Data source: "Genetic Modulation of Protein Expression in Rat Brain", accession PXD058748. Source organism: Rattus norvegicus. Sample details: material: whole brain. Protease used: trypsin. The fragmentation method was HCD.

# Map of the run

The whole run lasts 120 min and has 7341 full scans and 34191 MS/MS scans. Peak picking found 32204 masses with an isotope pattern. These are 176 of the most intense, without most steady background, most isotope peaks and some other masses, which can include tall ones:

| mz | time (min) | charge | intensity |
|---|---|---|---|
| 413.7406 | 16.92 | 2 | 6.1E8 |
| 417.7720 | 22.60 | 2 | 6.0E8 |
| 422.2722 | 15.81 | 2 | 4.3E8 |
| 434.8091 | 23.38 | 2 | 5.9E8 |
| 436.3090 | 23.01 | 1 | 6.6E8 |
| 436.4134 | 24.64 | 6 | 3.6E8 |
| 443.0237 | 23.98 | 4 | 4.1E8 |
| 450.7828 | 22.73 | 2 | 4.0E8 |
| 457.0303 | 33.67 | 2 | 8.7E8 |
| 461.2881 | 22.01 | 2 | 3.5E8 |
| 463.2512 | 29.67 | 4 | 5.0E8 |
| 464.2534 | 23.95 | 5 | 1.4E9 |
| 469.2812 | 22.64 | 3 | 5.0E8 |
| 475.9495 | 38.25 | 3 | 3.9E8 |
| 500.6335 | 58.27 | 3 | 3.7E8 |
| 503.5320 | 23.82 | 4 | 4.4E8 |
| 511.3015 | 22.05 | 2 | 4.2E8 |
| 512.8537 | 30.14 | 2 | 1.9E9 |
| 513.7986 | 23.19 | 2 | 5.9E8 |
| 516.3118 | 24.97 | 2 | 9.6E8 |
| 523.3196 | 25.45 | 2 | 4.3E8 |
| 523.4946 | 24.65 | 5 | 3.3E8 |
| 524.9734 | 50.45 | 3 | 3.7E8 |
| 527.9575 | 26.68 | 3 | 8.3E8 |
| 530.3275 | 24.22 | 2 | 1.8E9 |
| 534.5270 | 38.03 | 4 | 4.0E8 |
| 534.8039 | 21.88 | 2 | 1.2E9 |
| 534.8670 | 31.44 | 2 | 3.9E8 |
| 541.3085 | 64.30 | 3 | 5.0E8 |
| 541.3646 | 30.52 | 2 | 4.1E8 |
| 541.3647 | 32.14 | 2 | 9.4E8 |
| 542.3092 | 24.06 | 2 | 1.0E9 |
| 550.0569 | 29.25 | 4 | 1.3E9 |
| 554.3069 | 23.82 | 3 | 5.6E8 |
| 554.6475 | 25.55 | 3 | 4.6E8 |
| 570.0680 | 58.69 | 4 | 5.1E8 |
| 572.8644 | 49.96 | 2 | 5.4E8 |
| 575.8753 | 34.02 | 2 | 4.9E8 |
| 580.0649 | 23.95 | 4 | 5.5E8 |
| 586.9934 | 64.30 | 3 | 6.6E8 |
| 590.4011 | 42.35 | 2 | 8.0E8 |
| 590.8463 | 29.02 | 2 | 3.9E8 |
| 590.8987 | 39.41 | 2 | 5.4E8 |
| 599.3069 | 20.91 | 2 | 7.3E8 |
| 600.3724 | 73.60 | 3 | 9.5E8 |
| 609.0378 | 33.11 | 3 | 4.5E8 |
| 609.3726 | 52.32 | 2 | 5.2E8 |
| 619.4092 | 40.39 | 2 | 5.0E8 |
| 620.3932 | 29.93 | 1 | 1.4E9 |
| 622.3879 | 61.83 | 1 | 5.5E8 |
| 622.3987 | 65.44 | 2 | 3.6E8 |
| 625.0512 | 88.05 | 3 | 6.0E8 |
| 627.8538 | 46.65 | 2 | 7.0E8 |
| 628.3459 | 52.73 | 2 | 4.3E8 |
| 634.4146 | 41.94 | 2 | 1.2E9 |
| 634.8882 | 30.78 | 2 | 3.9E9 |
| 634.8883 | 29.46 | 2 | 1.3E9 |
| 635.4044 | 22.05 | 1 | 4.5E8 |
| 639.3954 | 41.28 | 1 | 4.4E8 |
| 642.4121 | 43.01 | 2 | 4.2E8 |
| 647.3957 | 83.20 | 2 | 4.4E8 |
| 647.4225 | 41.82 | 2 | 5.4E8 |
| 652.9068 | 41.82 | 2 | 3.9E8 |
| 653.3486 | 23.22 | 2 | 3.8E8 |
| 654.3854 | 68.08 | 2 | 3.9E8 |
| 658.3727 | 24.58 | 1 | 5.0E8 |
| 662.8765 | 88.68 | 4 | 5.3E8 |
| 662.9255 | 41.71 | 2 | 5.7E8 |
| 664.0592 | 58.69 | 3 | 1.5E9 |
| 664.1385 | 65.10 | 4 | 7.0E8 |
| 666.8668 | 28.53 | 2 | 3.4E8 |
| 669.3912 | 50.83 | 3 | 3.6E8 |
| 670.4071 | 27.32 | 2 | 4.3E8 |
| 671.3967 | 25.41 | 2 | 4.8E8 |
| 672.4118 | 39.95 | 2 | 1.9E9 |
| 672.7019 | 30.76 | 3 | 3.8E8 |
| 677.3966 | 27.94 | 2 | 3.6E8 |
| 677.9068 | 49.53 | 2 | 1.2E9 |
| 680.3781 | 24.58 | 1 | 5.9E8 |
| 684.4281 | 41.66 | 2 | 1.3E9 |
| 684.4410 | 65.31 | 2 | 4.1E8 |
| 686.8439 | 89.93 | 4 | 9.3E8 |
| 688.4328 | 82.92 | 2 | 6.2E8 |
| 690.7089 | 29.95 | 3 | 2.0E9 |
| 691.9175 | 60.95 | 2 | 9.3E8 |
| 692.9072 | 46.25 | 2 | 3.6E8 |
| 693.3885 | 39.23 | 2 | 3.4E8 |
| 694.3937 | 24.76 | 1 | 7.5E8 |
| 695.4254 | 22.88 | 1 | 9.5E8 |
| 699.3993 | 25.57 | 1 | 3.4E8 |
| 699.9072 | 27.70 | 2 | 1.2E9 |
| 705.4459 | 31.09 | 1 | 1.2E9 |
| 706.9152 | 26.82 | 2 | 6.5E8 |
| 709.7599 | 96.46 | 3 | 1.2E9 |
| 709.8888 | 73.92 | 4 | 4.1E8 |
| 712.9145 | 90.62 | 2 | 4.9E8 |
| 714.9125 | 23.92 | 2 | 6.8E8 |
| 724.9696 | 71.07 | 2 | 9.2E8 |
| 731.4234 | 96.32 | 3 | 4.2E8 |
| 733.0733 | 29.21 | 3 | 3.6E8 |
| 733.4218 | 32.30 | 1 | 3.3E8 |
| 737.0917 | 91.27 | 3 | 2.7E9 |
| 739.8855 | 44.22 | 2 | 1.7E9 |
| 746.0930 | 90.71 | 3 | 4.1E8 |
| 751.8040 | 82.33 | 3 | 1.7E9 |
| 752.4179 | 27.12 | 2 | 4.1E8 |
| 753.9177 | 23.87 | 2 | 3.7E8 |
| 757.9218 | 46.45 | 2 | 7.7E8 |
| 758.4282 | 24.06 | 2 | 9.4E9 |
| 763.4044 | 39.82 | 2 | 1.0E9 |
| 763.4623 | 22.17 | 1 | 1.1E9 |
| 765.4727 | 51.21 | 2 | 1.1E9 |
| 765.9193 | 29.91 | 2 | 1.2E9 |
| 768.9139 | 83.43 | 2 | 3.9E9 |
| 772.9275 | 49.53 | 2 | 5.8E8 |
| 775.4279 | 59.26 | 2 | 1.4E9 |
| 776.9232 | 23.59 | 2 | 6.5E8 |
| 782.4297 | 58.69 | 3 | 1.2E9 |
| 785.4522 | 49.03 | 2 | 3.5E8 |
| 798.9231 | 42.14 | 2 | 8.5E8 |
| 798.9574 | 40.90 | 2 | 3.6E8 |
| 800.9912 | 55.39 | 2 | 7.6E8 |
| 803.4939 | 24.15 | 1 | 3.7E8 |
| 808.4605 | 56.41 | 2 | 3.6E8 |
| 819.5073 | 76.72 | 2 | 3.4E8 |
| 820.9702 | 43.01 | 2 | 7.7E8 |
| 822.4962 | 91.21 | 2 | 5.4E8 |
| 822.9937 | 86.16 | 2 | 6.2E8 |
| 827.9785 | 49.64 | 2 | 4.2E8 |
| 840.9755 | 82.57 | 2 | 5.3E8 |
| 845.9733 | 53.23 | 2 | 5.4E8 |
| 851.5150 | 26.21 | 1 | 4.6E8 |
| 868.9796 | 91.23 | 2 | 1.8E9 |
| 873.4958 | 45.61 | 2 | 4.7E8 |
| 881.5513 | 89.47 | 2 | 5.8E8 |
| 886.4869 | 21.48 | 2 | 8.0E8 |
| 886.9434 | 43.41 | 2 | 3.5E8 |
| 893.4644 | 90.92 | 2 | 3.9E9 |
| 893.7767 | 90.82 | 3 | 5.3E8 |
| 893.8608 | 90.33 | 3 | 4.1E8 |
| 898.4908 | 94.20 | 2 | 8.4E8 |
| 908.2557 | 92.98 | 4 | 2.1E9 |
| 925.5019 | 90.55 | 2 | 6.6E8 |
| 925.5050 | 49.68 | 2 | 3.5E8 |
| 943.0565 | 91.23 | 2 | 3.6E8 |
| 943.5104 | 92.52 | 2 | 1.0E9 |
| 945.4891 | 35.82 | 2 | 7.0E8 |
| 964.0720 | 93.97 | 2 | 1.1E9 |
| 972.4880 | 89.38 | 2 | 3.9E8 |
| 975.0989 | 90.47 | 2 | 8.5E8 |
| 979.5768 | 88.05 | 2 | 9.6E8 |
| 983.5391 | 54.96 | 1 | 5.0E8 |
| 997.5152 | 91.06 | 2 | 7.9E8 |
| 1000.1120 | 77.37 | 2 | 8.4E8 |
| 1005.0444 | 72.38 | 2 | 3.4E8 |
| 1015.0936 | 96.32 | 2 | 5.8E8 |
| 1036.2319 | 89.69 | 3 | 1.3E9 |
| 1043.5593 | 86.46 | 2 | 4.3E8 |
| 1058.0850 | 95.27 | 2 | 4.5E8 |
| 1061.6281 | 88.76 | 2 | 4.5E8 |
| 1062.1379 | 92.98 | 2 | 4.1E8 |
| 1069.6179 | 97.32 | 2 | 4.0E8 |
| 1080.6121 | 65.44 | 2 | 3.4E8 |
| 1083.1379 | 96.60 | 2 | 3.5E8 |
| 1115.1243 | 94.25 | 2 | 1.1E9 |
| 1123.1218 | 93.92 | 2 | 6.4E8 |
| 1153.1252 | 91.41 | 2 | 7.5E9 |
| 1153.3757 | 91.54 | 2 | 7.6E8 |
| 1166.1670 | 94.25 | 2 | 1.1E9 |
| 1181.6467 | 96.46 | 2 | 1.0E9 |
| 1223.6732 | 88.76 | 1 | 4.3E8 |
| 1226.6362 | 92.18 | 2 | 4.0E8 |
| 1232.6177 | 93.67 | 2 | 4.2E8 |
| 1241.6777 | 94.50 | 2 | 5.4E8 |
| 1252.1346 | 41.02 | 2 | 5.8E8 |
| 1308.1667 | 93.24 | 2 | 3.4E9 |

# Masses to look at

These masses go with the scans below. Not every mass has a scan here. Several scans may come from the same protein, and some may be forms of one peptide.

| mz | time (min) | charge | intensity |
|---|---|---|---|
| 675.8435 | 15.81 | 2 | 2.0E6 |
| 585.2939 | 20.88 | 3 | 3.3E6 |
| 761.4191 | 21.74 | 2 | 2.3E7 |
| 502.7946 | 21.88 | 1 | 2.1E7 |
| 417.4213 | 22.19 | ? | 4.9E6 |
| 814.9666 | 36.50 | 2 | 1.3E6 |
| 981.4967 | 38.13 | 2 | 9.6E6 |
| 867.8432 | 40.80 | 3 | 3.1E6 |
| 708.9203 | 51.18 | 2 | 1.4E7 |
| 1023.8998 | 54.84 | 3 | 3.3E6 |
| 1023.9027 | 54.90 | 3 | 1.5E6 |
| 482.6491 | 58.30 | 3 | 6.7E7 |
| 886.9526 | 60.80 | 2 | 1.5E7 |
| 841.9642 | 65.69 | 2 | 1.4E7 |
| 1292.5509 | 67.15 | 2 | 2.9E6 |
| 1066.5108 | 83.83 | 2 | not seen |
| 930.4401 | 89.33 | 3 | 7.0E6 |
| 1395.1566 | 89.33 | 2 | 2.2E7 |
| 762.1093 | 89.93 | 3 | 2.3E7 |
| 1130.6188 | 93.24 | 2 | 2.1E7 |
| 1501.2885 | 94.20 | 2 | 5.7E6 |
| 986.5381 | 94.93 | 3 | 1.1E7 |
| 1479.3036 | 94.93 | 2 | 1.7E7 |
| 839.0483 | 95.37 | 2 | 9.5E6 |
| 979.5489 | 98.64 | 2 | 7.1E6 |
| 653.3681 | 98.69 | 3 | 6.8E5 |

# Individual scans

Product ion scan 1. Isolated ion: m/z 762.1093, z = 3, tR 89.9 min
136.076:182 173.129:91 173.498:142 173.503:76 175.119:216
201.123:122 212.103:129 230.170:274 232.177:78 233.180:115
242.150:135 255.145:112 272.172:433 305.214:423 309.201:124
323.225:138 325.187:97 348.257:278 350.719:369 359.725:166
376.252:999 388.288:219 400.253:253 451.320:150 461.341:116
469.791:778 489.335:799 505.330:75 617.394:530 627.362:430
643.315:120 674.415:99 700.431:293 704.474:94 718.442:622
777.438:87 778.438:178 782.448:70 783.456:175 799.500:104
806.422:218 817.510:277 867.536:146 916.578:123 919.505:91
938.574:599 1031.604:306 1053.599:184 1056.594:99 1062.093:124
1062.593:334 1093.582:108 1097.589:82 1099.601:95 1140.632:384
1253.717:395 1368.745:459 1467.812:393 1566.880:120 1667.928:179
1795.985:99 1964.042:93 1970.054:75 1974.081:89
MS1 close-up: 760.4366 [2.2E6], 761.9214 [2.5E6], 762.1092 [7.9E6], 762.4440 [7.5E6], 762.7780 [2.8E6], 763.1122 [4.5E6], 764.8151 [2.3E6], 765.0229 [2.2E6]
Likeliest peptide: [TMTpro]-AIQTVVDLSDAYK[TMTpro]PR (very strong, 99%)
Protein: Coiled-coil domain-containing protein 93 (Ccdc93, Q5BJT7)
Interpreted peaks: 175.119 y1; 272.172 y2; 704.474 y3; 867.536 y4; 938.574 y5; 469.791 y5++; 1053.599 y6; 1140.632 y7; 1253.717 y8; 627.362 y8++; 1368.745 y9; 1467.812 y10; 1566.880 y11; 1667.928 y12; 1795.985 y13; 376.252 b1; 489.335 b2; 617.394 b3; 718.442 b4; 817.510 b5; 916.578 b6; 1031.604 b7; 255.145 y2-NH3; 700.431 b4-H2O; 799.500 b5-H2O; 348.257 a1; 461.341 a2; 173.129 int(TV-CO); 201.123 int(TV); 242.150 int(IQ); 136.076 immonium Y; 305.214 intact tag

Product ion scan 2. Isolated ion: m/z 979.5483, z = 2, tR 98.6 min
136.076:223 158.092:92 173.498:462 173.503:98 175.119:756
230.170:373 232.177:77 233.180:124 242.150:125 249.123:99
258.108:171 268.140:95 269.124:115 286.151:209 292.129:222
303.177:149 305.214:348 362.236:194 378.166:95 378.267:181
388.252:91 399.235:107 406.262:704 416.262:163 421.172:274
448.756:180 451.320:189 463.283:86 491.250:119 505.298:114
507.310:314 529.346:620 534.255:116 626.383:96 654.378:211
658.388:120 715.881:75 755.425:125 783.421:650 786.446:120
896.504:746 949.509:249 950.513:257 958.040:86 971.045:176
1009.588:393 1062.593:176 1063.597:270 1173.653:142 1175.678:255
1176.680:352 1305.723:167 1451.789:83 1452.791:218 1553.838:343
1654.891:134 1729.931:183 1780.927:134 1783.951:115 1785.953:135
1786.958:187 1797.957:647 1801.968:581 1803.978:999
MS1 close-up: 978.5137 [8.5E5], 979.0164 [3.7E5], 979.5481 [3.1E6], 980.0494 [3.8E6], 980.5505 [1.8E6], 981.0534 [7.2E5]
Likeliest peptide: [TMTpro]-TTFELIYQELLQR (very strong, 99%)
Protein: Inter alpha-trypsin inhibitor, heavy chain 4 (Itih4, F7EYF5)
Interpreted peaks: 175.119 y1; 303.177 y2; 416.262 y3; 529.346 y4; 658.388 y5; 786.446 y6; 949.509 y7; 1062.593 y8; 1175.678 y9; 1451.789 y11; 406.262 b1; 507.310 b2; 654.378 b3; 783.421 b4; 896.504 b5; 1009.588 b6; 158.092 y1-NH3; 286.151 y2-NH3; 399.235 y3-NH3; 378.267 a1; 626.383 a3; 755.425 a4; 971.045 parent-NH3++; 242.150 int(LQ); 249.123 int(TF); 258.108 int(QE); 292.129 int(YQ); 378.166 int(TFE); 421.172 int(YQE); 491.250 int(TFEL); 534.255 int(IYQE); 136.076 immonium Y; 305.214 intact tag; 950.513 y7 isotope; 1176.680 y9 isotope

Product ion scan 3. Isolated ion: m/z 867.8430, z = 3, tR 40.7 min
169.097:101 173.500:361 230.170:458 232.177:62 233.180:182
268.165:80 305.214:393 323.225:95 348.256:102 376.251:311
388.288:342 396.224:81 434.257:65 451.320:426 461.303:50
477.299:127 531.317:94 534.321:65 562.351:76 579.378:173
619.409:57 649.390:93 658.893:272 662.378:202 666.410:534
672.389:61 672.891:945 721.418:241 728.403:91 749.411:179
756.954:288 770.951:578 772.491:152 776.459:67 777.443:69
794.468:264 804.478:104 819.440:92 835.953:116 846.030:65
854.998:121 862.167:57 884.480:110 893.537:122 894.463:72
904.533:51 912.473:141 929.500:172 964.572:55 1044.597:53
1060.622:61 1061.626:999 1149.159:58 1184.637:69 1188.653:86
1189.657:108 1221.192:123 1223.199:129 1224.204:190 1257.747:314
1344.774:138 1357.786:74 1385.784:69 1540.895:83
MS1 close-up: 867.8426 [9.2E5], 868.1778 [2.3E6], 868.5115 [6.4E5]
Likeliest peptide: [TMTpro]-ATGQSYK[TMTpro]PVPAVQSQK[TMTpro] (very strong, 99%)
Protein: Calcium dependent secretion activator 2 (Cadps2, A0A8I6GDI0)
Interpreted peaks: 451.320 y1; 579.378 y2; 666.410 y3; 794.468 y4; 893.537 y5; 964.572 y6; 1061.626 y7; 531.317 y7++; 1257.747 y9; 376.251 b1; 477.299 b2; 534.321 b3; 662.378 b4; 749.411 b5; 912.473 b6; 1344.774 b7; 672.891 b7++; 721.418 b8++; 1540.895 b9; 770.951 b9++; 854.998 b11++; 904.533 b12++; 562.351 y2-NH3; 776.459 y4-H2O; 777.443 y4-NH3; 1044.597 y7-NH3; 894.463 b6-H2O; 348.256 a1; 884.480 a6; 862.167 parent-NH3+++; 169.097 int(PA); 268.165 int(VPA); 396.224 int(PAVQ); 305.214 intact tag

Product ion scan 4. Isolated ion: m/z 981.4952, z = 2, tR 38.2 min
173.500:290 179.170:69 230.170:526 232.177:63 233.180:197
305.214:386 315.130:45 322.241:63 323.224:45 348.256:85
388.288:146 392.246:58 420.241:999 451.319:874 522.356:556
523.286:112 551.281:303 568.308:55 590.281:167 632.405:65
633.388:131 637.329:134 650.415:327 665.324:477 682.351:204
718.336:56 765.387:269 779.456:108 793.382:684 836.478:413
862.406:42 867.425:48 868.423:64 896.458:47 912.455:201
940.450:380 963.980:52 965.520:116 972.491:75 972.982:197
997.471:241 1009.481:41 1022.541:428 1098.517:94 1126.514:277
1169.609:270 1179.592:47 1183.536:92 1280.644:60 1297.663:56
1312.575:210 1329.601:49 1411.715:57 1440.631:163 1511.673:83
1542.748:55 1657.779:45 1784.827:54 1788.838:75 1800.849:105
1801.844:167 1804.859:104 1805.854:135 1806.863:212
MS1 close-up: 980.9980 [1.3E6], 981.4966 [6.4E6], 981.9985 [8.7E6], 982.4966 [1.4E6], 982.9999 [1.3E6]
Likeliest peptide: [TMTpro]-DMNQFGEGEQAK[TMTpro] (very strong, 99%)
Protein: Vigilin (Hdlbp, Q9Z1A6)
Interpreted peaks: 451.319 y1; 522.356 y2; 650.415 y3; 779.456 y4; 836.478 y5; 965.520 y6; 1022.541 y7; 1169.609 y8; 1297.663 y9; 1411.715 y10; 1542.748 y11; 420.241 b1; 551.281 b2; 665.324 b3; 793.382 b4; 940.450 b5; 997.471 b6; 1126.514 b7; 1183.536 b8; 1312.575 b9; 1440.631 b10; 1511.673 b11; 632.405 y3-H2O; 633.388 y3-NH3; 1280.644 y9-NH3; 392.246 a1; 523.286 a2; 637.329 a3; 765.387 a4; 912.455 a5; 1098.517 a7; 972.491 parent-H2O++; 972.982 parent-NH3++; 315.130 int(GEQ); 305.214 intact tag

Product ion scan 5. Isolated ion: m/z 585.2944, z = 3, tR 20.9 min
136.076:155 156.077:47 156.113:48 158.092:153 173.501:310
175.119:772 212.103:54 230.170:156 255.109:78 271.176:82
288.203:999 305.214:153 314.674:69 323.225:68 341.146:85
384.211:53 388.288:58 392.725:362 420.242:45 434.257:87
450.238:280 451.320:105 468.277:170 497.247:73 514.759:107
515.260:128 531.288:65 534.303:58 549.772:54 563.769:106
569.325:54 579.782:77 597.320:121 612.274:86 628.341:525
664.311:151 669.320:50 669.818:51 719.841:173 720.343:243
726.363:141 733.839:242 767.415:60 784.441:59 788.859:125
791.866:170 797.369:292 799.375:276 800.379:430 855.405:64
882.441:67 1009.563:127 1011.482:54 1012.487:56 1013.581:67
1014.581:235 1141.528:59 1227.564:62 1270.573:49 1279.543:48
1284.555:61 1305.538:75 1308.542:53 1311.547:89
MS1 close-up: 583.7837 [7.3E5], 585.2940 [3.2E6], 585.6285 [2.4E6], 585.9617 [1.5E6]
Likeliest peptide: [TMTpro]-YEEEDRPNEIR (very strong, 99%)
Protein: CXADR-like membrane protein (Clmp, Q8K1G0)
Interpreted peaks: 175.119 y1; 288.203 y2; 531.288 y4; 628.341 y5; 314.674 y5++; 784.441 y6; 392.725 y6++; 450.238 y7++; 514.759 y8++; 468.277 b1; 597.320 b2; 726.363 b3; 855.405 b4; 563.769 b6++; 669.320 b8++; 733.839 b9++; 158.092 y1-NH3; 271.176 y2-NH3; 767.415 y6-NH3; 384.211 y6-NH3++; 882.441 y7-NH3; 1011.482 y8-NH3; 569.325 a2; 212.103 int(PN); 341.146 int(PNE); 497.247 int(RPNE); 136.076 immonium Y; 305.214 intact tag; 515.260 y8++ isotope; 669.818 b8++ isotope; 1012.487 y8-NH3 isotope

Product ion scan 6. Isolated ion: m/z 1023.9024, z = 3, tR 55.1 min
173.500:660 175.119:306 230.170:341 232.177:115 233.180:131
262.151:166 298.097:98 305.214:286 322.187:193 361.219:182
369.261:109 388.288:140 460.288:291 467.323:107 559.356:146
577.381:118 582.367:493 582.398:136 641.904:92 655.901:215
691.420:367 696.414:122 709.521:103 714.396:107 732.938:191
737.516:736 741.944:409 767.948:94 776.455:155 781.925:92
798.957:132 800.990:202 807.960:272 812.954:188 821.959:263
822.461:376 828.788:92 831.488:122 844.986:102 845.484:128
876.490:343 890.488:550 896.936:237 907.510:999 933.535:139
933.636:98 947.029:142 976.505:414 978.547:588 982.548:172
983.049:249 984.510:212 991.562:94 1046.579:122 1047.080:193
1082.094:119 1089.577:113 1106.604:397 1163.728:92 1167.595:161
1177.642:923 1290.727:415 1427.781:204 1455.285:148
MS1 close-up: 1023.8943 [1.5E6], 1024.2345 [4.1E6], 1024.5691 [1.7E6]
Likeliest peptide: [TMTpro]-K[TMTpro]PVTEFATC[Carbamidomethyl]HLAQAPNHVVVSR (very strong, 99%)
Protein: Serotransferrin (Tf, P12346)
Interpreted peaks: 175.119 y1; 262.151 y2; 361.219 y3; 460.288 y4; 559.356 y5; 696.414 y6; 907.510 y8; 978.547 y9; 1106.604 y10; 1177.642 y11; 1290.727 y12; 1427.781 y13; 714.396 y13++; 737.516 b1; 369.261 b1++; 933.636 b3; 467.323 b3++; 1163.728 b5; 582.367 b5++; 655.901 b6++; 691.420 b7++; 741.944 b8++; 821.959 b9++; 890.488 b10++; 947.029 b11++; 982.548 b12++; 1046.579 b13++; 1082.094 b14++; 1089.577 y10-NH3; 732.938 b8-H2O++; 812.954 b9-H2O++; 709.521 a1; 298.097 int(C[Carbamidomethyl]H); 322.187 int(HLA); 305.214 intact tag; 822.461 b9++ isotope; 983.049 b12++ isotope; 1047.080 b13++ isotope

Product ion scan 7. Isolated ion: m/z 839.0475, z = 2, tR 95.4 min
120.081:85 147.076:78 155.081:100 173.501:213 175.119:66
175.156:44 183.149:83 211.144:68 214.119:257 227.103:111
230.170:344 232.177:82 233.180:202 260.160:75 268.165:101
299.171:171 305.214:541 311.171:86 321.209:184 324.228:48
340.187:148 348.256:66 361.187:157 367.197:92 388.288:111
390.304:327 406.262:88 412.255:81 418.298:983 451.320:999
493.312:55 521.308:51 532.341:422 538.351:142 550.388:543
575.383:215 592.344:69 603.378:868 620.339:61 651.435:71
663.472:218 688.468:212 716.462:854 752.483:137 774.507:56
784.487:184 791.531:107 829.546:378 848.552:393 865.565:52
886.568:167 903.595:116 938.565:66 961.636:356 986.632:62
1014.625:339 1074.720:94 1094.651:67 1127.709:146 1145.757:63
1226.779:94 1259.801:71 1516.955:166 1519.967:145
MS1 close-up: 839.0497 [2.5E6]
Likeliest peptide: [TMTpro]-LNAILGQIVK[TMTpro] (very strong, 99%)
Protein: Glutamate receptor 1 (Gria1, P19490)
Interpreted peaks: 451.320 y1; 550.388 y2; 663.472 y3; 791.531 y4; 848.552 y5; 961.636 y6; 1074.720 y7; 1145.757 y8; 1259.801 y9; 418.298 b1; 532.341 b2; 603.378 b3; 716.462 b4; 829.546 b5; 886.568 b6; 1014.625 b7; 1127.709 b8; 1226.779 b9; 774.507 y4-NH3; 390.304 a1; 575.383 a3; 688.468 a4; 986.632 a7; 299.171 int(NAI); 412.255 int(NAIL); 305.214 intact tag

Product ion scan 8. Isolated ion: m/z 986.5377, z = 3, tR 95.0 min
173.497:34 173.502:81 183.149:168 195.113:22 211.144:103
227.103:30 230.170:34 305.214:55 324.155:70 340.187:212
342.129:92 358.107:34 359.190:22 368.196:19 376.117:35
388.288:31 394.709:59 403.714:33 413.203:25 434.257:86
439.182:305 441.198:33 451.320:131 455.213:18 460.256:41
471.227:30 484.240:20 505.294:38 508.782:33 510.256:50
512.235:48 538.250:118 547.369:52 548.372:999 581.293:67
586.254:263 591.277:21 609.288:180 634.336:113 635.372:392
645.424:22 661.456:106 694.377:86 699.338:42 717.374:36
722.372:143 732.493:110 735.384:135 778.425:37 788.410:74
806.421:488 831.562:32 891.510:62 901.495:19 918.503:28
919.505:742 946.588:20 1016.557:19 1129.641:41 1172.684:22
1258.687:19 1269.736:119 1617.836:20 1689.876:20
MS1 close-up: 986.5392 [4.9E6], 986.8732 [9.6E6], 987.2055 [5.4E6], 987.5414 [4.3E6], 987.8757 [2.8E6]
Likeliest peptide: [TMTpro]-EAETALPIEMDLAPPEDVALPK[TMTpro] (very strong, 99%)
Protein: Microtubule-associated protein 4 (Map4, Q5M7W5)
Interpreted peaks: 451.320 y1; 548.372 y2; 661.456 y3; 732.493 y4; 831.562 y5; 946.588 y6; 1172.684 y8; 1269.736 y9; 635.372 y9++; 434.257 b1; 505.294 b2; 634.336 b3; 735.384 b4; 806.421 b5; 919.505 b6; 1016.557 b7; 1129.641 b8; 1258.687 b9; 1617.836 b12; 717.374 b4-H2O; 788.410 b5-H2O; 901.495 b6-H2O; 778.425 a5; 891.510 a6; 183.149 int(LP-CO); 195.113 int(PP); 211.144 int(LP); 227.103 int(PE); 324.155 int(PPE); 340.187 int(PIE); 342.129 int(PED); 358.107 int(EMD-H2O); 376.117 int(EMD); 439.182 int(PPED); 441.198 int(PEDV); 471.227 int(PIEM); 512.235 int(PEDVA); 538.250 int(PPEDV); 586.254 int(PIEMD); 609.288 int(PPEDVA); 699.338 int(PIEMDL); 305.214 intact tag

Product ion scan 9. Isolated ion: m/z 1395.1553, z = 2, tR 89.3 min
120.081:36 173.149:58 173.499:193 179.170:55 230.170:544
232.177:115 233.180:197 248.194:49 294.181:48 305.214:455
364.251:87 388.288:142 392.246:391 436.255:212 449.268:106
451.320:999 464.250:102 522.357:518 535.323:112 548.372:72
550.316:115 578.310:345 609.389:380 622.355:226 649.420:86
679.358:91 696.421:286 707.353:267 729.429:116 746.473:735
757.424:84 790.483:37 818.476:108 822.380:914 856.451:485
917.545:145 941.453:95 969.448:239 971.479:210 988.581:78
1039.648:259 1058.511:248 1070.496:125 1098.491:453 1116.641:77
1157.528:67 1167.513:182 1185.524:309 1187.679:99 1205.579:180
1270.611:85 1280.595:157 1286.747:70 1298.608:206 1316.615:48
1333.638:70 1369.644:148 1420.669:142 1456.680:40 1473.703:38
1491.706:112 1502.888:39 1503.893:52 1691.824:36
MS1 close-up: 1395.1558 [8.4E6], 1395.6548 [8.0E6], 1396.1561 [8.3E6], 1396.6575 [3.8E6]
Likeliest peptide: [TMTpro]-SGEEDFESLASQFSDC[Carbamidomethyl]SSAK[TMTpro] (very strong, 99%)
Protein: Peptidyl-prolyl cis-trans isomerase (Pin1, B0BNL2)
Interpreted peaks: 451.320 y1; 522.357 y2; 609.389 y3; 696.421 y4; 856.451 y5; 971.479 y6; 1058.511 y7; 1205.579 y8; 1333.638 y9; 1420.669 y10; 1491.706 y11; 1691.824 y13; 392.246 b1; 449.268 b2; 578.310 b3; 707.353 b4; 822.380 b5; 969.448 b6; 1098.491 b7; 1185.524 b8; 1298.608 b9; 1369.644 b10; 1456.680 b11; 1316.615 y9-NH3; 1473.703 y11-H2O; 1167.513 b8-H2O; 1280.595 b9-H2O; 364.251 a1; 550.316 a3; 679.358 a4; 941.453 a6; 1070.496 a7; 1157.528 a8; 1270.611 a9; 120.081 immonium F; 305.214 intact tag

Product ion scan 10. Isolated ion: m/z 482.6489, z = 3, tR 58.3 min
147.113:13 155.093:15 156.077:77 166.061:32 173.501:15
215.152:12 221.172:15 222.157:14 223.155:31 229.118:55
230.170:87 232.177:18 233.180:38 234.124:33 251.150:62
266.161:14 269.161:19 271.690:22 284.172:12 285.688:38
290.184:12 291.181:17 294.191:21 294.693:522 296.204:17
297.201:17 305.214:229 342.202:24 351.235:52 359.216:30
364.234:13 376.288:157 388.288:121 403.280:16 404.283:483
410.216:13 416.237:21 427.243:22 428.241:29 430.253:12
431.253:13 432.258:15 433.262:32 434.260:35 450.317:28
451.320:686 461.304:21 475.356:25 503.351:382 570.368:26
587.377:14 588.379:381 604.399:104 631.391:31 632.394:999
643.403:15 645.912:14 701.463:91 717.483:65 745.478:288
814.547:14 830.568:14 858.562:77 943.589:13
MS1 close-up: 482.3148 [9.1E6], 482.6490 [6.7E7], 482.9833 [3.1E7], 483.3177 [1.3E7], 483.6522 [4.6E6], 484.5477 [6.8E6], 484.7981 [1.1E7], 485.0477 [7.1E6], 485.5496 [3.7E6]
Likeliest peptide: [TMTpro]-VVELLHK[TMTpro] (moderate, 70%); [TMTpro]-VVEILHK[TMTpro] (very weak, 30%)
Leucine and isoleucine cannot be told apart here.
Protein: Ankyrin 1 (Ank1, A0A8I6GAS7)
Interpreted peaks, assuming the first: 451.320 y1; 588.379 y2; 294.693 y2++; 701.463 y3; 351.235 y3++; 814.547 y4; 943.589 y5; 404.283 b1; 503.351 b2; 632.394 b3; 745.478 b4; 858.562 b5; 570.368 y2-H2O; 376.288 a1; 475.356 a2; 604.399 a3; 717.483 a4; 830.568 a5; 223.155 int(LH-CO); 229.118 int(VE); 251.150 int(LH); 342.202 int(VEL); 364.234 int(LLH); 305.214 intact tag

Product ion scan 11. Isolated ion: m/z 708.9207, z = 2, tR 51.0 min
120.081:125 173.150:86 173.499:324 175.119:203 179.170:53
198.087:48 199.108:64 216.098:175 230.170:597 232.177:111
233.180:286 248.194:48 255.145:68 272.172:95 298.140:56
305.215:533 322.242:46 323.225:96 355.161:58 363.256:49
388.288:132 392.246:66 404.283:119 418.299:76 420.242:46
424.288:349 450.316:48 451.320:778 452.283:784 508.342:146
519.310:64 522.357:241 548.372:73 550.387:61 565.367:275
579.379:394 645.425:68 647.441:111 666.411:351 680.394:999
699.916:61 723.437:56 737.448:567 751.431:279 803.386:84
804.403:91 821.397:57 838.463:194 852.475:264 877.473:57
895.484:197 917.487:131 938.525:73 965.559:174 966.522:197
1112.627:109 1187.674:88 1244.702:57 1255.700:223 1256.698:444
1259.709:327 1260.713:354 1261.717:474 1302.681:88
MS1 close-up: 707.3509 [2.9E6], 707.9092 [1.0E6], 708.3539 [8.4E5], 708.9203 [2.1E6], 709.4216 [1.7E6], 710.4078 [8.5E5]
Likeliest peptide: [TMTpro]-FLDASGAK[TMTpro] (very strong, 99%)
Protein: eIF5-mimic protein 2 (Bzw1, Q6P7P5)
Interpreted peaks: 451.320 y1; 522.357 y2; 579.379 y3; 666.411 y4; 737.448 y5; 852.475 y6; 965.559 y7; 452.283 b1; 565.367 b2; 680.394 b3; 751.431 b4; 838.463 b5; 895.484 b6; 966.522 b7; 877.473 b6-H2O; 424.288 a1; 723.437 a4; 938.525 a7; 699.916 parent-H2O++; 198.087 int(ASG-H2O); 216.098 int(ASG); 120.081 immonium F; 305.215 intact tag

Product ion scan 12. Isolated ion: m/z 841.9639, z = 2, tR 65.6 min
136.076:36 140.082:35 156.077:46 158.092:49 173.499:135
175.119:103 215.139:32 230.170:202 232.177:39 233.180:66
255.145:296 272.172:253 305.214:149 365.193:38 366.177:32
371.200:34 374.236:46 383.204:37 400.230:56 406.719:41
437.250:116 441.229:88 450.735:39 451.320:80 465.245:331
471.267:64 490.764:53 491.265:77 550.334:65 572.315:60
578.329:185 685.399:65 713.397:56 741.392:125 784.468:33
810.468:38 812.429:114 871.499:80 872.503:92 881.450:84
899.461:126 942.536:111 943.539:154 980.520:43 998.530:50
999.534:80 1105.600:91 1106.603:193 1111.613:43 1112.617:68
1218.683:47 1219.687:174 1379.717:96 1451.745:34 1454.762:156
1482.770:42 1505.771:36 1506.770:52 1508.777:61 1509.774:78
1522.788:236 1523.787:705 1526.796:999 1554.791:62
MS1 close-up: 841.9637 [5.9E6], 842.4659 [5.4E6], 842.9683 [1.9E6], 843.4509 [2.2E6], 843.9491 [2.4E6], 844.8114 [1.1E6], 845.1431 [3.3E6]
Likeliest peptide: [TMTpro]-C[Carbamidomethyl]LYASVLTAQPR (very strong, 99%)
Protein: Elongation factor 2 (Eef2, P05197)
Interpreted peaks: 175.119 y1; 272.172 y2; 400.230 y3; 471.267 y4; 572.315 y5; 685.399 y6; 784.468 y7; 871.499 y8; 942.536 y9; 1105.600 y10; 1218.683 y11; 465.245 b1; 578.329 b2; 741.392 b3; 812.429 b4; 899.461 b5; 998.530 b6; 1111.613 b7; 158.092 y1-NH3; 255.145 y2-NH3; 383.204 y3-NH3; 881.450 b5-H2O; 980.520 b6-H2O; 437.250 a1; 550.334 a2; 713.397 a3; 136.076 immonium Y; 305.214 intact tag

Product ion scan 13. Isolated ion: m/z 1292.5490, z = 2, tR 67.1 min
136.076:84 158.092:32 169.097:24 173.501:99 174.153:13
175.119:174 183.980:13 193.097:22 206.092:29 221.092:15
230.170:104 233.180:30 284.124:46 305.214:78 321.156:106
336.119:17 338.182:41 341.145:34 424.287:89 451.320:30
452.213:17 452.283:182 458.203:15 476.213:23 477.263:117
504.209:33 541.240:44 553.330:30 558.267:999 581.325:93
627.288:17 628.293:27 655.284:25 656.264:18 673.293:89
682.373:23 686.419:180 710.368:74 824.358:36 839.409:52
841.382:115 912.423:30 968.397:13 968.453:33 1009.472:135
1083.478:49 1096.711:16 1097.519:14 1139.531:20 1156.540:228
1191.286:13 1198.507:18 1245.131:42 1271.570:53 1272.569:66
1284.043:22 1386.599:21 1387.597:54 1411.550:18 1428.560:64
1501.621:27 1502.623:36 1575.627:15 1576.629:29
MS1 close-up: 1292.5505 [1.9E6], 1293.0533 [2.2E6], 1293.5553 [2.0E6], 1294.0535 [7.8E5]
Likeliest peptide: [TMTpro]-FEEEEDDDDFPAPADGYYR (very strong, 99%)
Protein: Synaptic vesicle glycoprotein 2A (Sv2a, Q02563)
Interpreted peaks: 175.119 y1; 338.182 y2; 558.267 y4; 673.293 y5; 841.382 y7; 912.423 y8; 1009.472 y9; 1156.540 y10; 1271.570 y11; 1386.599 y12; 1501.621 y13; 452.283 b1; 581.325 b2; 710.368 b3; 839.409 b4; 968.453 b5; 1083.478 b6; 1198.507 b7; 1428.560 b9; 1575.627 b10; 158.092 y1-NH3; 321.156 y2-NH3; 541.240 y4-NH3; 655.284 y5-H2O; 656.264 y5-NH3; 824.358 y7-NH3; 627.288 y11-H2O++; 424.287 a1; 553.330 a2; 682.373 a3; 1284.043 parent-NH3++; 169.097 int(PA); 193.097 int(GY-CO); 221.092 int(GY); 284.124 int(PAD); 336.119 int(DGY); 341.145 int(PADG); 452.213 int(PAPAD); 504.209 int(PADGY); 136.076 immonium Y; 305.214 intact tag; 1272.569 y11 isotope; 1502.623 y13 isotope

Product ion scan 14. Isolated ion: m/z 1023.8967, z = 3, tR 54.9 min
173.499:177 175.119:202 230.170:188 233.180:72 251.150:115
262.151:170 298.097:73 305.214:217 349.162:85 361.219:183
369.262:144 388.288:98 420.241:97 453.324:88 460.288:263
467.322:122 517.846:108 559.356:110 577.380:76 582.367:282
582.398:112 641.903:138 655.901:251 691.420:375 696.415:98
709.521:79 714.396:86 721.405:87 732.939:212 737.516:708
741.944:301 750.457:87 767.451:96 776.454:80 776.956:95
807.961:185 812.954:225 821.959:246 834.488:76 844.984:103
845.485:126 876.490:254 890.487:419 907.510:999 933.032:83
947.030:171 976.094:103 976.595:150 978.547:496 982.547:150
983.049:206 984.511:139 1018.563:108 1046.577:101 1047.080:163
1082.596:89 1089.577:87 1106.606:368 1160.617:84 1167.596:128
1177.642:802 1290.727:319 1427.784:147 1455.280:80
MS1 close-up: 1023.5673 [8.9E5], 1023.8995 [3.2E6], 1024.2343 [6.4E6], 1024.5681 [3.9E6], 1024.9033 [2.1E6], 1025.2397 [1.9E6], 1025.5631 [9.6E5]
The same precursor as scan 6 and at about the same time. Recurring here: that scan's y6, y8, y9, y10, y11, y12, y13 and y13++.
Likeliest peptide: [TMTpro]-K[TMTpro]PVTEFATC[Carbamidomethyl]HLAQAPNHVVVSR (very strong, 99%)
Protein: Serotransferrin (Tf, P12346)
Interpreted peaks: 175.119 y1; 262.151 y2; 361.219 y3; 460.288 y4; 559.356 y5; 696.415 y6; 907.510 y8; 978.547 y9; 1106.606 y10; 1177.642 y11; 1290.727 y12; 1427.784 y13; 714.396 y13++; 737.516 b1; 369.262 b1++; 467.322 b3++; 517.846 b4++; 582.367 b5++; 655.901 b6++; 691.420 b7++; 741.944 b8++; 821.959 b9++; 890.487 b10++; 947.030 b11++; 982.547 b12++; 1046.577 b13++; 1089.577 y10-NH3; 1160.617 y11-NH3; 732.939 b8-H2O++; 812.954 b9-H2O++; 709.521 a1; 251.150 int(HL); 298.097 int(C[Carbamidomethyl]H); 349.162 int(PNH); 305.214 intact tag; 983.049 b12++ isotope; 1047.080 b13++ isotope

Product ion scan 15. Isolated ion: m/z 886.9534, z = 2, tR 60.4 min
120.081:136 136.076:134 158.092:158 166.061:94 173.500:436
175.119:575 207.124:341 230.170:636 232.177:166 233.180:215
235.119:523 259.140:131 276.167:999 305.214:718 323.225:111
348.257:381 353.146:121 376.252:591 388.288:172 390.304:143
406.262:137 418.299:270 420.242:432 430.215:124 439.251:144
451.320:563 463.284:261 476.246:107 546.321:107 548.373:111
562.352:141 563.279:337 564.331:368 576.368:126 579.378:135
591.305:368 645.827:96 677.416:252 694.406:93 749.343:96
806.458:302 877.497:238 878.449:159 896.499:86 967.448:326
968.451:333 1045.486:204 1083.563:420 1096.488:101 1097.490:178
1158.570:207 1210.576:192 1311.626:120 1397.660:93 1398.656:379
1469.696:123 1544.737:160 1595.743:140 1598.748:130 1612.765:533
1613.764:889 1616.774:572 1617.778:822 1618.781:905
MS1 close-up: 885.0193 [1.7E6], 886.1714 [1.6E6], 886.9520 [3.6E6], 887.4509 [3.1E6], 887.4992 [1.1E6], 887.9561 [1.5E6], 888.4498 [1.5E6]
Likeliest peptide: [TMTpro]-ASTLEAFGESAETR (very strong, 99%)
Protein: Tubulin-specific chaperone D (rCG_35584, A6HLP7)
Interpreted peaks: 175.119 y1; 276.167 y2; 476.246 y4; 563.279 y5; 749.343 y7; 967.448 y9; 1096.488 y10; 1397.660 y13; 376.252 b1; 463.284 b2; 564.331 b3; 677.416 b4; 806.458 b5; 877.497 b6; 158.092 y1-NH3; 259.140 y2-NH3; 546.321 b3-H2O; 348.257 a1; 120.081 immonium F; 305.214 intact tag; 968.451 y9 isotope

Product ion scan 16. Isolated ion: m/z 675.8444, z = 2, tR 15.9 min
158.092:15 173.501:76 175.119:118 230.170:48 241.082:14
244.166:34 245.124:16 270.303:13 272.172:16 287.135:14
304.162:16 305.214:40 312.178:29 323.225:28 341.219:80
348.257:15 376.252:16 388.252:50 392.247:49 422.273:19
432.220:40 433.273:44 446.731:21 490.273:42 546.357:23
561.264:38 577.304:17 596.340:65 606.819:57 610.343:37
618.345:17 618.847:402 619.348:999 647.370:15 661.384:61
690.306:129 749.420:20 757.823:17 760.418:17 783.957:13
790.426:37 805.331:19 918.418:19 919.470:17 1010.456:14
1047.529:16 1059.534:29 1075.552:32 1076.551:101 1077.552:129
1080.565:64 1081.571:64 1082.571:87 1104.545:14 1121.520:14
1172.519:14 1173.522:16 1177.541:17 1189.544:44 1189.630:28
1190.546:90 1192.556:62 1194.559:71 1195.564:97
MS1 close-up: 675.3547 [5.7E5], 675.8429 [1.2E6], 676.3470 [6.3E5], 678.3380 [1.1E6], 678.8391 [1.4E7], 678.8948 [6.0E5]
Likeliest peptide: [TMTpro]-QLDEEQER (very strong, 99%)
Protein: Calcium dependent secretion activator 2 (Cadps2, A0A8I6GDI0)
Interpreted peaks: 175.119 y1; 304.162 y2; 432.220 y3; 561.264 y4; 690.306 y5; 805.331 y6; 918.418 y7; 433.273 b1; 546.357 b2; 661.384 b3; 790.426 b4; 919.470 b5; 1047.529 b6; 158.092 y1-NH3; 287.135 y2-NH3; 305.214 intact tag

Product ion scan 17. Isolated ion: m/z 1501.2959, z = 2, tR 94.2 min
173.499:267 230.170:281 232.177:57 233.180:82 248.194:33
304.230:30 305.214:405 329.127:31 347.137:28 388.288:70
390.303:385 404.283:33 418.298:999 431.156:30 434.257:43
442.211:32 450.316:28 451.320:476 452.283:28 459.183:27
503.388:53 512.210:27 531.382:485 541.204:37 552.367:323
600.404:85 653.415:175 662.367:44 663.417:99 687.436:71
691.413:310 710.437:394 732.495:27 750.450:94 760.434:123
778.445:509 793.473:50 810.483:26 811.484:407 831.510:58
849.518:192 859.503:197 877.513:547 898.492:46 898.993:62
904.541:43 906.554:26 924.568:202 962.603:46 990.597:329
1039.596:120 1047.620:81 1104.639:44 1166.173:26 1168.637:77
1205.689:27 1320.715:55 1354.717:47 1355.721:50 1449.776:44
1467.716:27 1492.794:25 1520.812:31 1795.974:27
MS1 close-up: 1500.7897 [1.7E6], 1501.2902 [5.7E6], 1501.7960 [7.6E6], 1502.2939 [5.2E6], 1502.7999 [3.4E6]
Likeliest peptide: [TMTpro]-LLC[Carbamidomethyl]SVIGGTDQAQWEDITGTTK[TMTpro] (very strong, 99%)
Protein: Ankyrin 1 (Ank1, A0A8I6GAS7)
Interpreted peaks: 451.320 y1; 552.367 y2; 653.415 y3; 710.437 y4; 811.484 y5; 924.568 y6; 1039.596 y7; 1168.637 y8; 1354.717 y9; 418.298 b1; 531.382 b2; 691.413 b3; 778.445 b4; 877.513 b5; 990.597 b6; 1047.620 b7; 1104.639 b8; 1205.689 b9; 1320.715 b10; 793.473 y5-H2O; 906.554 y6-H2O; 760.434 b4-H2O; 859.503 b5-H2O; 390.303 a1; 503.388 a2; 663.417 a3; 750.450 a4; 849.518 a5; 962.603 a6; 329.127 int(C[Carbamidomethyl]SV-H2O); 347.137 int(C[Carbamidomethyl]SV); 431.156 int(WED); 305.214 intact tag; 1355.721 y9 isotope

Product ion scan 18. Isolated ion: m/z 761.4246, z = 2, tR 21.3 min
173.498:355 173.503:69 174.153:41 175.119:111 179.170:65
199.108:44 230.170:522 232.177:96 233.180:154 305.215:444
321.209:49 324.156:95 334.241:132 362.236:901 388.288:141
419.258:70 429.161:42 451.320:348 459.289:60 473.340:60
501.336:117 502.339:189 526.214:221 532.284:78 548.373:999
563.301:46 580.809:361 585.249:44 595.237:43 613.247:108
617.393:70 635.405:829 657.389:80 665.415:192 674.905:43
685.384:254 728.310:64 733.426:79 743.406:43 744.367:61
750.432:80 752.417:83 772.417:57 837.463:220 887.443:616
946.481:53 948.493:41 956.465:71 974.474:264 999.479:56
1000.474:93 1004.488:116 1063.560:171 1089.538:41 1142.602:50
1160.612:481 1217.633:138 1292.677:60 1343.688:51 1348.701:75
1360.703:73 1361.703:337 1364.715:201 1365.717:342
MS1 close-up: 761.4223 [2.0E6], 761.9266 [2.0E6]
Likeliest peptide: [TMTpro]-GPPESDSPK[TMTpro] (very strong, 99%)
Protein: Ankyrin 1 (Ank1, A0A8I6GAS7)
Interpreted peaks: 451.320 y1; 548.373 y2; 635.405 y3; 750.432 y4; 837.463 y5; 1063.560 y7; 532.284 y7++; 1160.612 y8; 580.809 y8++; 362.236 b1; 459.289 b2; 685.384 b4; 772.417 b5; 887.443 b6; 974.474 b7; 617.393 y3-H2O; 948.493 y6-H2O; 1142.602 y8-H2O; 956.465 b7-H2O; 334.241 a1; 657.389 a4; 946.481 a7; 752.417 parent-H2O++; 324.156 int(PPE); 429.161 int(PESD); 526.214 int(PPESD); 613.247 int(PPESDS); 305.215 intact tag

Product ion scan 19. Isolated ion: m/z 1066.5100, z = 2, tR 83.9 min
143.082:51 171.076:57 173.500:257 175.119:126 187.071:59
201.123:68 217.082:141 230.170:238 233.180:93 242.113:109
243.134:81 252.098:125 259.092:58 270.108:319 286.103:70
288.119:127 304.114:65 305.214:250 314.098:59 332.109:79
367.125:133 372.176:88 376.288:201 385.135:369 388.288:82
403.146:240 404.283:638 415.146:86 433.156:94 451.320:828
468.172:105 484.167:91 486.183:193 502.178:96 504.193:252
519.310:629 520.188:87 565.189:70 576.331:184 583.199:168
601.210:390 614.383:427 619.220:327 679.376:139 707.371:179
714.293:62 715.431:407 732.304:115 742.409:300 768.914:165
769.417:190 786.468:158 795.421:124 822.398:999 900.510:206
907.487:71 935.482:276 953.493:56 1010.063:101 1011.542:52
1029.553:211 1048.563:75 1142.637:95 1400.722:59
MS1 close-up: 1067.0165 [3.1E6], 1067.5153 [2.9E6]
Likeliest peptide: [Acetyl]-GSTDTDIEELENATYK[TMTpro] (very strong, 99%)
Protein: Phosphodiesterase (Pde1a, A0A8I5Y792)
Interpreted peaks: 451.320 y1; 614.383 y2; 715.431 y3; 786.468 y4; 900.510 y5; 1029.553 y6; 1142.637 y7; 1400.722 y9; 187.071 b2; 288.119 b3; 403.146 b4; 504.193 b5; 619.220 b6; 732.304 b7; 1011.542 y6-H2O; 270.108 b3-H2O; 385.135 b4-H2O; 486.183 b5-H2O; 601.210 b6-H2O; 714.293 b7-H2O; 286.103 int(STD-H2O); 304.114 int(STD); 314.098 int(DTD-H2O); 332.109 int(DTD); 372.176 int(IEE); 433.156 int(TDTD); 305.214 intact tag

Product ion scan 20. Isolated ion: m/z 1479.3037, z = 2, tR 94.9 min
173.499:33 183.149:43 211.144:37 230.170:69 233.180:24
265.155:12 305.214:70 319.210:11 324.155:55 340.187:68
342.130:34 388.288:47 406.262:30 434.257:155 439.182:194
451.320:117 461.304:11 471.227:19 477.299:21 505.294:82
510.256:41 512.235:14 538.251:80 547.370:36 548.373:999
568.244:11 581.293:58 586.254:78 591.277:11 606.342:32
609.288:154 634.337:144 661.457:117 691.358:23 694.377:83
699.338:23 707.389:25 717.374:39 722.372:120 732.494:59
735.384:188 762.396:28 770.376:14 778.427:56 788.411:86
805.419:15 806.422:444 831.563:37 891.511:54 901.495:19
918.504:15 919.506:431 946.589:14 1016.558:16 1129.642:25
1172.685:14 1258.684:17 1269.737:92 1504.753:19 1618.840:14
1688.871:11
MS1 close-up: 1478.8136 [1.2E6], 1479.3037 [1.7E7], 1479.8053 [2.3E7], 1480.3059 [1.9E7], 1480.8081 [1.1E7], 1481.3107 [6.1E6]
The same neutral mass as scan 8, in a different charge state and at about the same time. Shared peaks include that scan's y1, y2, y3, y4, y5, y6, y8 and y9.
Likeliest peptide: [TMTpro]-EAETALPIEMDLAPPEDVALPK[TMTpro] (very strong, 99%)
Protein: Microtubule-associated protein 4 (Map4, Q5M7W5)
Interpreted peaks: 451.320 y1; 548.373 y2; 661.457 y3; 732.494 y4; 831.563 y5; 946.589 y6; 1172.685 y8; 1269.737 y9; 434.257 b1; 505.294 b2; 634.337 b3; 735.384 b4; 806.422 b5; 919.506 b6; 1016.558 b7; 1129.642 b8; 1258.684 b9; 1504.753 b11; 1688.871 b13; 717.374 b4-H2O; 788.411 b5-H2O; 901.495 b6-H2O; 406.262 a1; 477.299 a2; 606.342 a3; 707.389 a4; 778.427 a5; 891.511 a6; 183.149 int(LP-CO); 211.144 int(LP); 324.155 int(PPE); 340.187 int(PIE); 342.130 int(PED); 439.182 int(PPED); 471.227 int(PIEM); 512.235 int(PEDVA); 538.251 int(PPEDV); 586.254 int(PIEMD); 609.288 int(PPEDVA); 699.338 int(PIEMDL); 305.214 intact tag

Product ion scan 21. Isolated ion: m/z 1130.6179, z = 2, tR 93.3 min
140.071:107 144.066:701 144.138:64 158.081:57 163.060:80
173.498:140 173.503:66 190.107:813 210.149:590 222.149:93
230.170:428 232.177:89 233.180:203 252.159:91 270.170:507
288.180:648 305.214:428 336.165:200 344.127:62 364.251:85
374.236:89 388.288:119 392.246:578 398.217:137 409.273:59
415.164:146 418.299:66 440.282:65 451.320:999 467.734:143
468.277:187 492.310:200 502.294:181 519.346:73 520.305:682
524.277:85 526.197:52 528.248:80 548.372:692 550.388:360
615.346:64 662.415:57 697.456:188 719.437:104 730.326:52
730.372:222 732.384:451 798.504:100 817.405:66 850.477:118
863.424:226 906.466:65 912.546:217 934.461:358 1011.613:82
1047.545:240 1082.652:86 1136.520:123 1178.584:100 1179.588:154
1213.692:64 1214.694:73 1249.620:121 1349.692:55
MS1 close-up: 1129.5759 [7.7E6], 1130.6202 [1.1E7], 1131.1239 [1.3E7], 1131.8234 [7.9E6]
Likeliest peptide: [TMTpro]-SQPDMAIMAVNTFVK[TMTpro] (very strong, 99%)
Protein: AP-1 complex subunit beta-1 (Ap1b1, P52303)
Interpreted peaks: 451.320 y1; 550.388 y2; 697.456 y3; 798.504 y4; 912.546 y5; 1011.613 y6; 1082.652 y7; 1213.692 y8; 392.246 b1; 520.305 b2; 732.384 b4; 863.424 b5; 934.461 b6; 1047.545 b7; 1178.584 b8; 1249.620 b9; 502.294 b2-H2O; 364.251 a1; 492.310 a2; 906.466 a6; 344.127 int(PDM); 415.164 int(PDMA); 528.248 int(PDMAI); 305.214 intact tag; 1214.694 y8 isotope

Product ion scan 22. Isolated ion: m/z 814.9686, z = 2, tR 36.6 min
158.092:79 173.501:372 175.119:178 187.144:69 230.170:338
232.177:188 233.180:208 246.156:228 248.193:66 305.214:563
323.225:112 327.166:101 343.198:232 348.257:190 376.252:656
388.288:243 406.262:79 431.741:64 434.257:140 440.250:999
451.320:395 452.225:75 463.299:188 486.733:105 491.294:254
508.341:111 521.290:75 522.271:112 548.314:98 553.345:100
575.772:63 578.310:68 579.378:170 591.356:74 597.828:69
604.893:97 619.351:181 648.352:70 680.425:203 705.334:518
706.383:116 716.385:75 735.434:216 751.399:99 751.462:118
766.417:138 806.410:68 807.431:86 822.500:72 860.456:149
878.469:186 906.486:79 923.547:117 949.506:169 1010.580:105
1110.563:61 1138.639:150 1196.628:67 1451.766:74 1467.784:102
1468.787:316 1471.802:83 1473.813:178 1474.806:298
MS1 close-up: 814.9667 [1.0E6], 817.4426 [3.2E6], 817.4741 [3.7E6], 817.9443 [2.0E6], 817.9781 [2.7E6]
Likeliest peptide: [TMTpro]-WGASTAATQK[TMTpro] (very strong, 99%)
Protein: Apoptotic chromatin condensation inducer in the nucleus (Acin1, E9PST5)
Interpreted peaks: 451.320 y1; 579.378 y2; 680.425 y3; 751.462 y4; 822.500 y5; 923.547 y6; 1010.580 y7; 1138.639 y9; 491.294 b1; 548.314 b2; 619.351 b3; 706.383 b4; 807.431 b5; 878.469 b6; 949.506 b7; 860.456 b6-H2O; 463.299 a1; 591.356 a3; 305.214 intact tag

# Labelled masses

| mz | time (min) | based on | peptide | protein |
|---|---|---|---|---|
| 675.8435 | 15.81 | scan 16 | [TMTpro]-QLDEEQER | Cadps2 |
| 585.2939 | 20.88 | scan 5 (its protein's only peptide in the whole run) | [TMTpro]-YEEEDRPNEIR | Clmp (rests on one peptide) |
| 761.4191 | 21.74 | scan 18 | [TMTpro]-GPPESDSPK[TMTpro] | Ank1 |
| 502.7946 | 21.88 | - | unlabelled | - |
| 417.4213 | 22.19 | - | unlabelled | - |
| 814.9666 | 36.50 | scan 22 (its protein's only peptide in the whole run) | [TMTpro]-WGASTAATQK[TMTpro] | Acin1 (rests on one peptide) |
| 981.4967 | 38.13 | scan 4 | [TMTpro]-DMNQFGEGEQAK[TMTpro] | Hdlbp |
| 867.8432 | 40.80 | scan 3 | [TMTpro]-ATGQSYK[TMTpro]PVPAVQSQK[TMTpro] | Cadps2 |
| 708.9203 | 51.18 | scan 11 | [TMTpro]-FLDASGAK[TMTpro] | Bzw1 |
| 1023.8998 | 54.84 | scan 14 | [TMTpro]-K[TMTpro]PVTEFATC[Carbamidomethyl]HLAQAPNHVVVSR | Tf |
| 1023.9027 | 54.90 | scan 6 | [TMTpro]-K[TMTpro]PVTEFATC[Carbamidomethyl]HLAQAPNHVVVSR | Tf |
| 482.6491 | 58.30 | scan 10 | [TMTpro]-VVELLHK[TMTpro] (I or L uncertain) | Ank1 |
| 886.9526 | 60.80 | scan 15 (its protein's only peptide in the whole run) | [TMTpro]-ASTLEAFGESAETR | Tubulin-specific chaperone D (A6HLP7) (rests on one peptide) |
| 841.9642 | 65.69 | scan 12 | [TMTpro]-C[Carbamidomethyl]LYASVLTAQPR | Eef2 |
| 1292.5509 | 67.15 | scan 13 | [TMTpro]-FEEEEDDDDFPAPADGYYR | Sv2a |
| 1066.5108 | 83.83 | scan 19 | [Acetyl]-GSTDTDIEELENATYK[TMTpro] | Pde1a |
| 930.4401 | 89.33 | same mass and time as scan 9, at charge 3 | [TMTpro]-SGEEDFESLASQFSDC[Carbamidomethyl]SSAK[TMTpro] | Pin1 |
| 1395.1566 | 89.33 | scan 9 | [TMTpro]-SGEEDFESLASQFSDC[Carbamidomethyl]SSAK[TMTpro] | Pin1 |
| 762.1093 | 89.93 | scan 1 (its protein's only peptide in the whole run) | [TMTpro]-AIQTVVDLSDAYK[TMTpro]PR | Ccdc93 (rests on one peptide) |
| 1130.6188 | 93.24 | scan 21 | [TMTpro]-SQPDMAIMAVNTFVK[TMTpro] | Ap1b1 |
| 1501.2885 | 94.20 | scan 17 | [TMTpro]-LLC[Carbamidomethyl]SVIGGTDQAQWEDITGTTK[TMTpro] | Ank1 |
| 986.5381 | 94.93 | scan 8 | [TMTpro]-EAETALPIEMDLAPPEDVALPK[TMTpro] | Map4 |
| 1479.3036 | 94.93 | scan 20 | [TMTpro]-EAETALPIEMDLAPPEDVALPK[TMTpro] | Map4 |
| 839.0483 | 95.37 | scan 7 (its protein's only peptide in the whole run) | [TMTpro]-LNAILGQIVK[TMTpro] | Gria1 (rests on one peptide) |
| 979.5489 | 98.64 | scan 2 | [TMTpro]-TTFELIYQELLQR | Itih4 |
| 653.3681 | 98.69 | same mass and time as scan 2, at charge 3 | [TMTpro]-TTFELIYQELLQR | Itih4 |

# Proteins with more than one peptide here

- Scans 3 and 16: 2 peptides of Calcium dependent secretion activator 2 (Cadps2, A0A8I6GDI0). These scans cover residues 77-84 and 592-607 of its 1307 residues.
- Scans 10, 17 and 18: 3 peptides of Ankyrin 1 (Ank1, A0A8I6GAS7). These scans cover residues 65-71, 1176-1197 and 1761-1769 of its 1895 residues.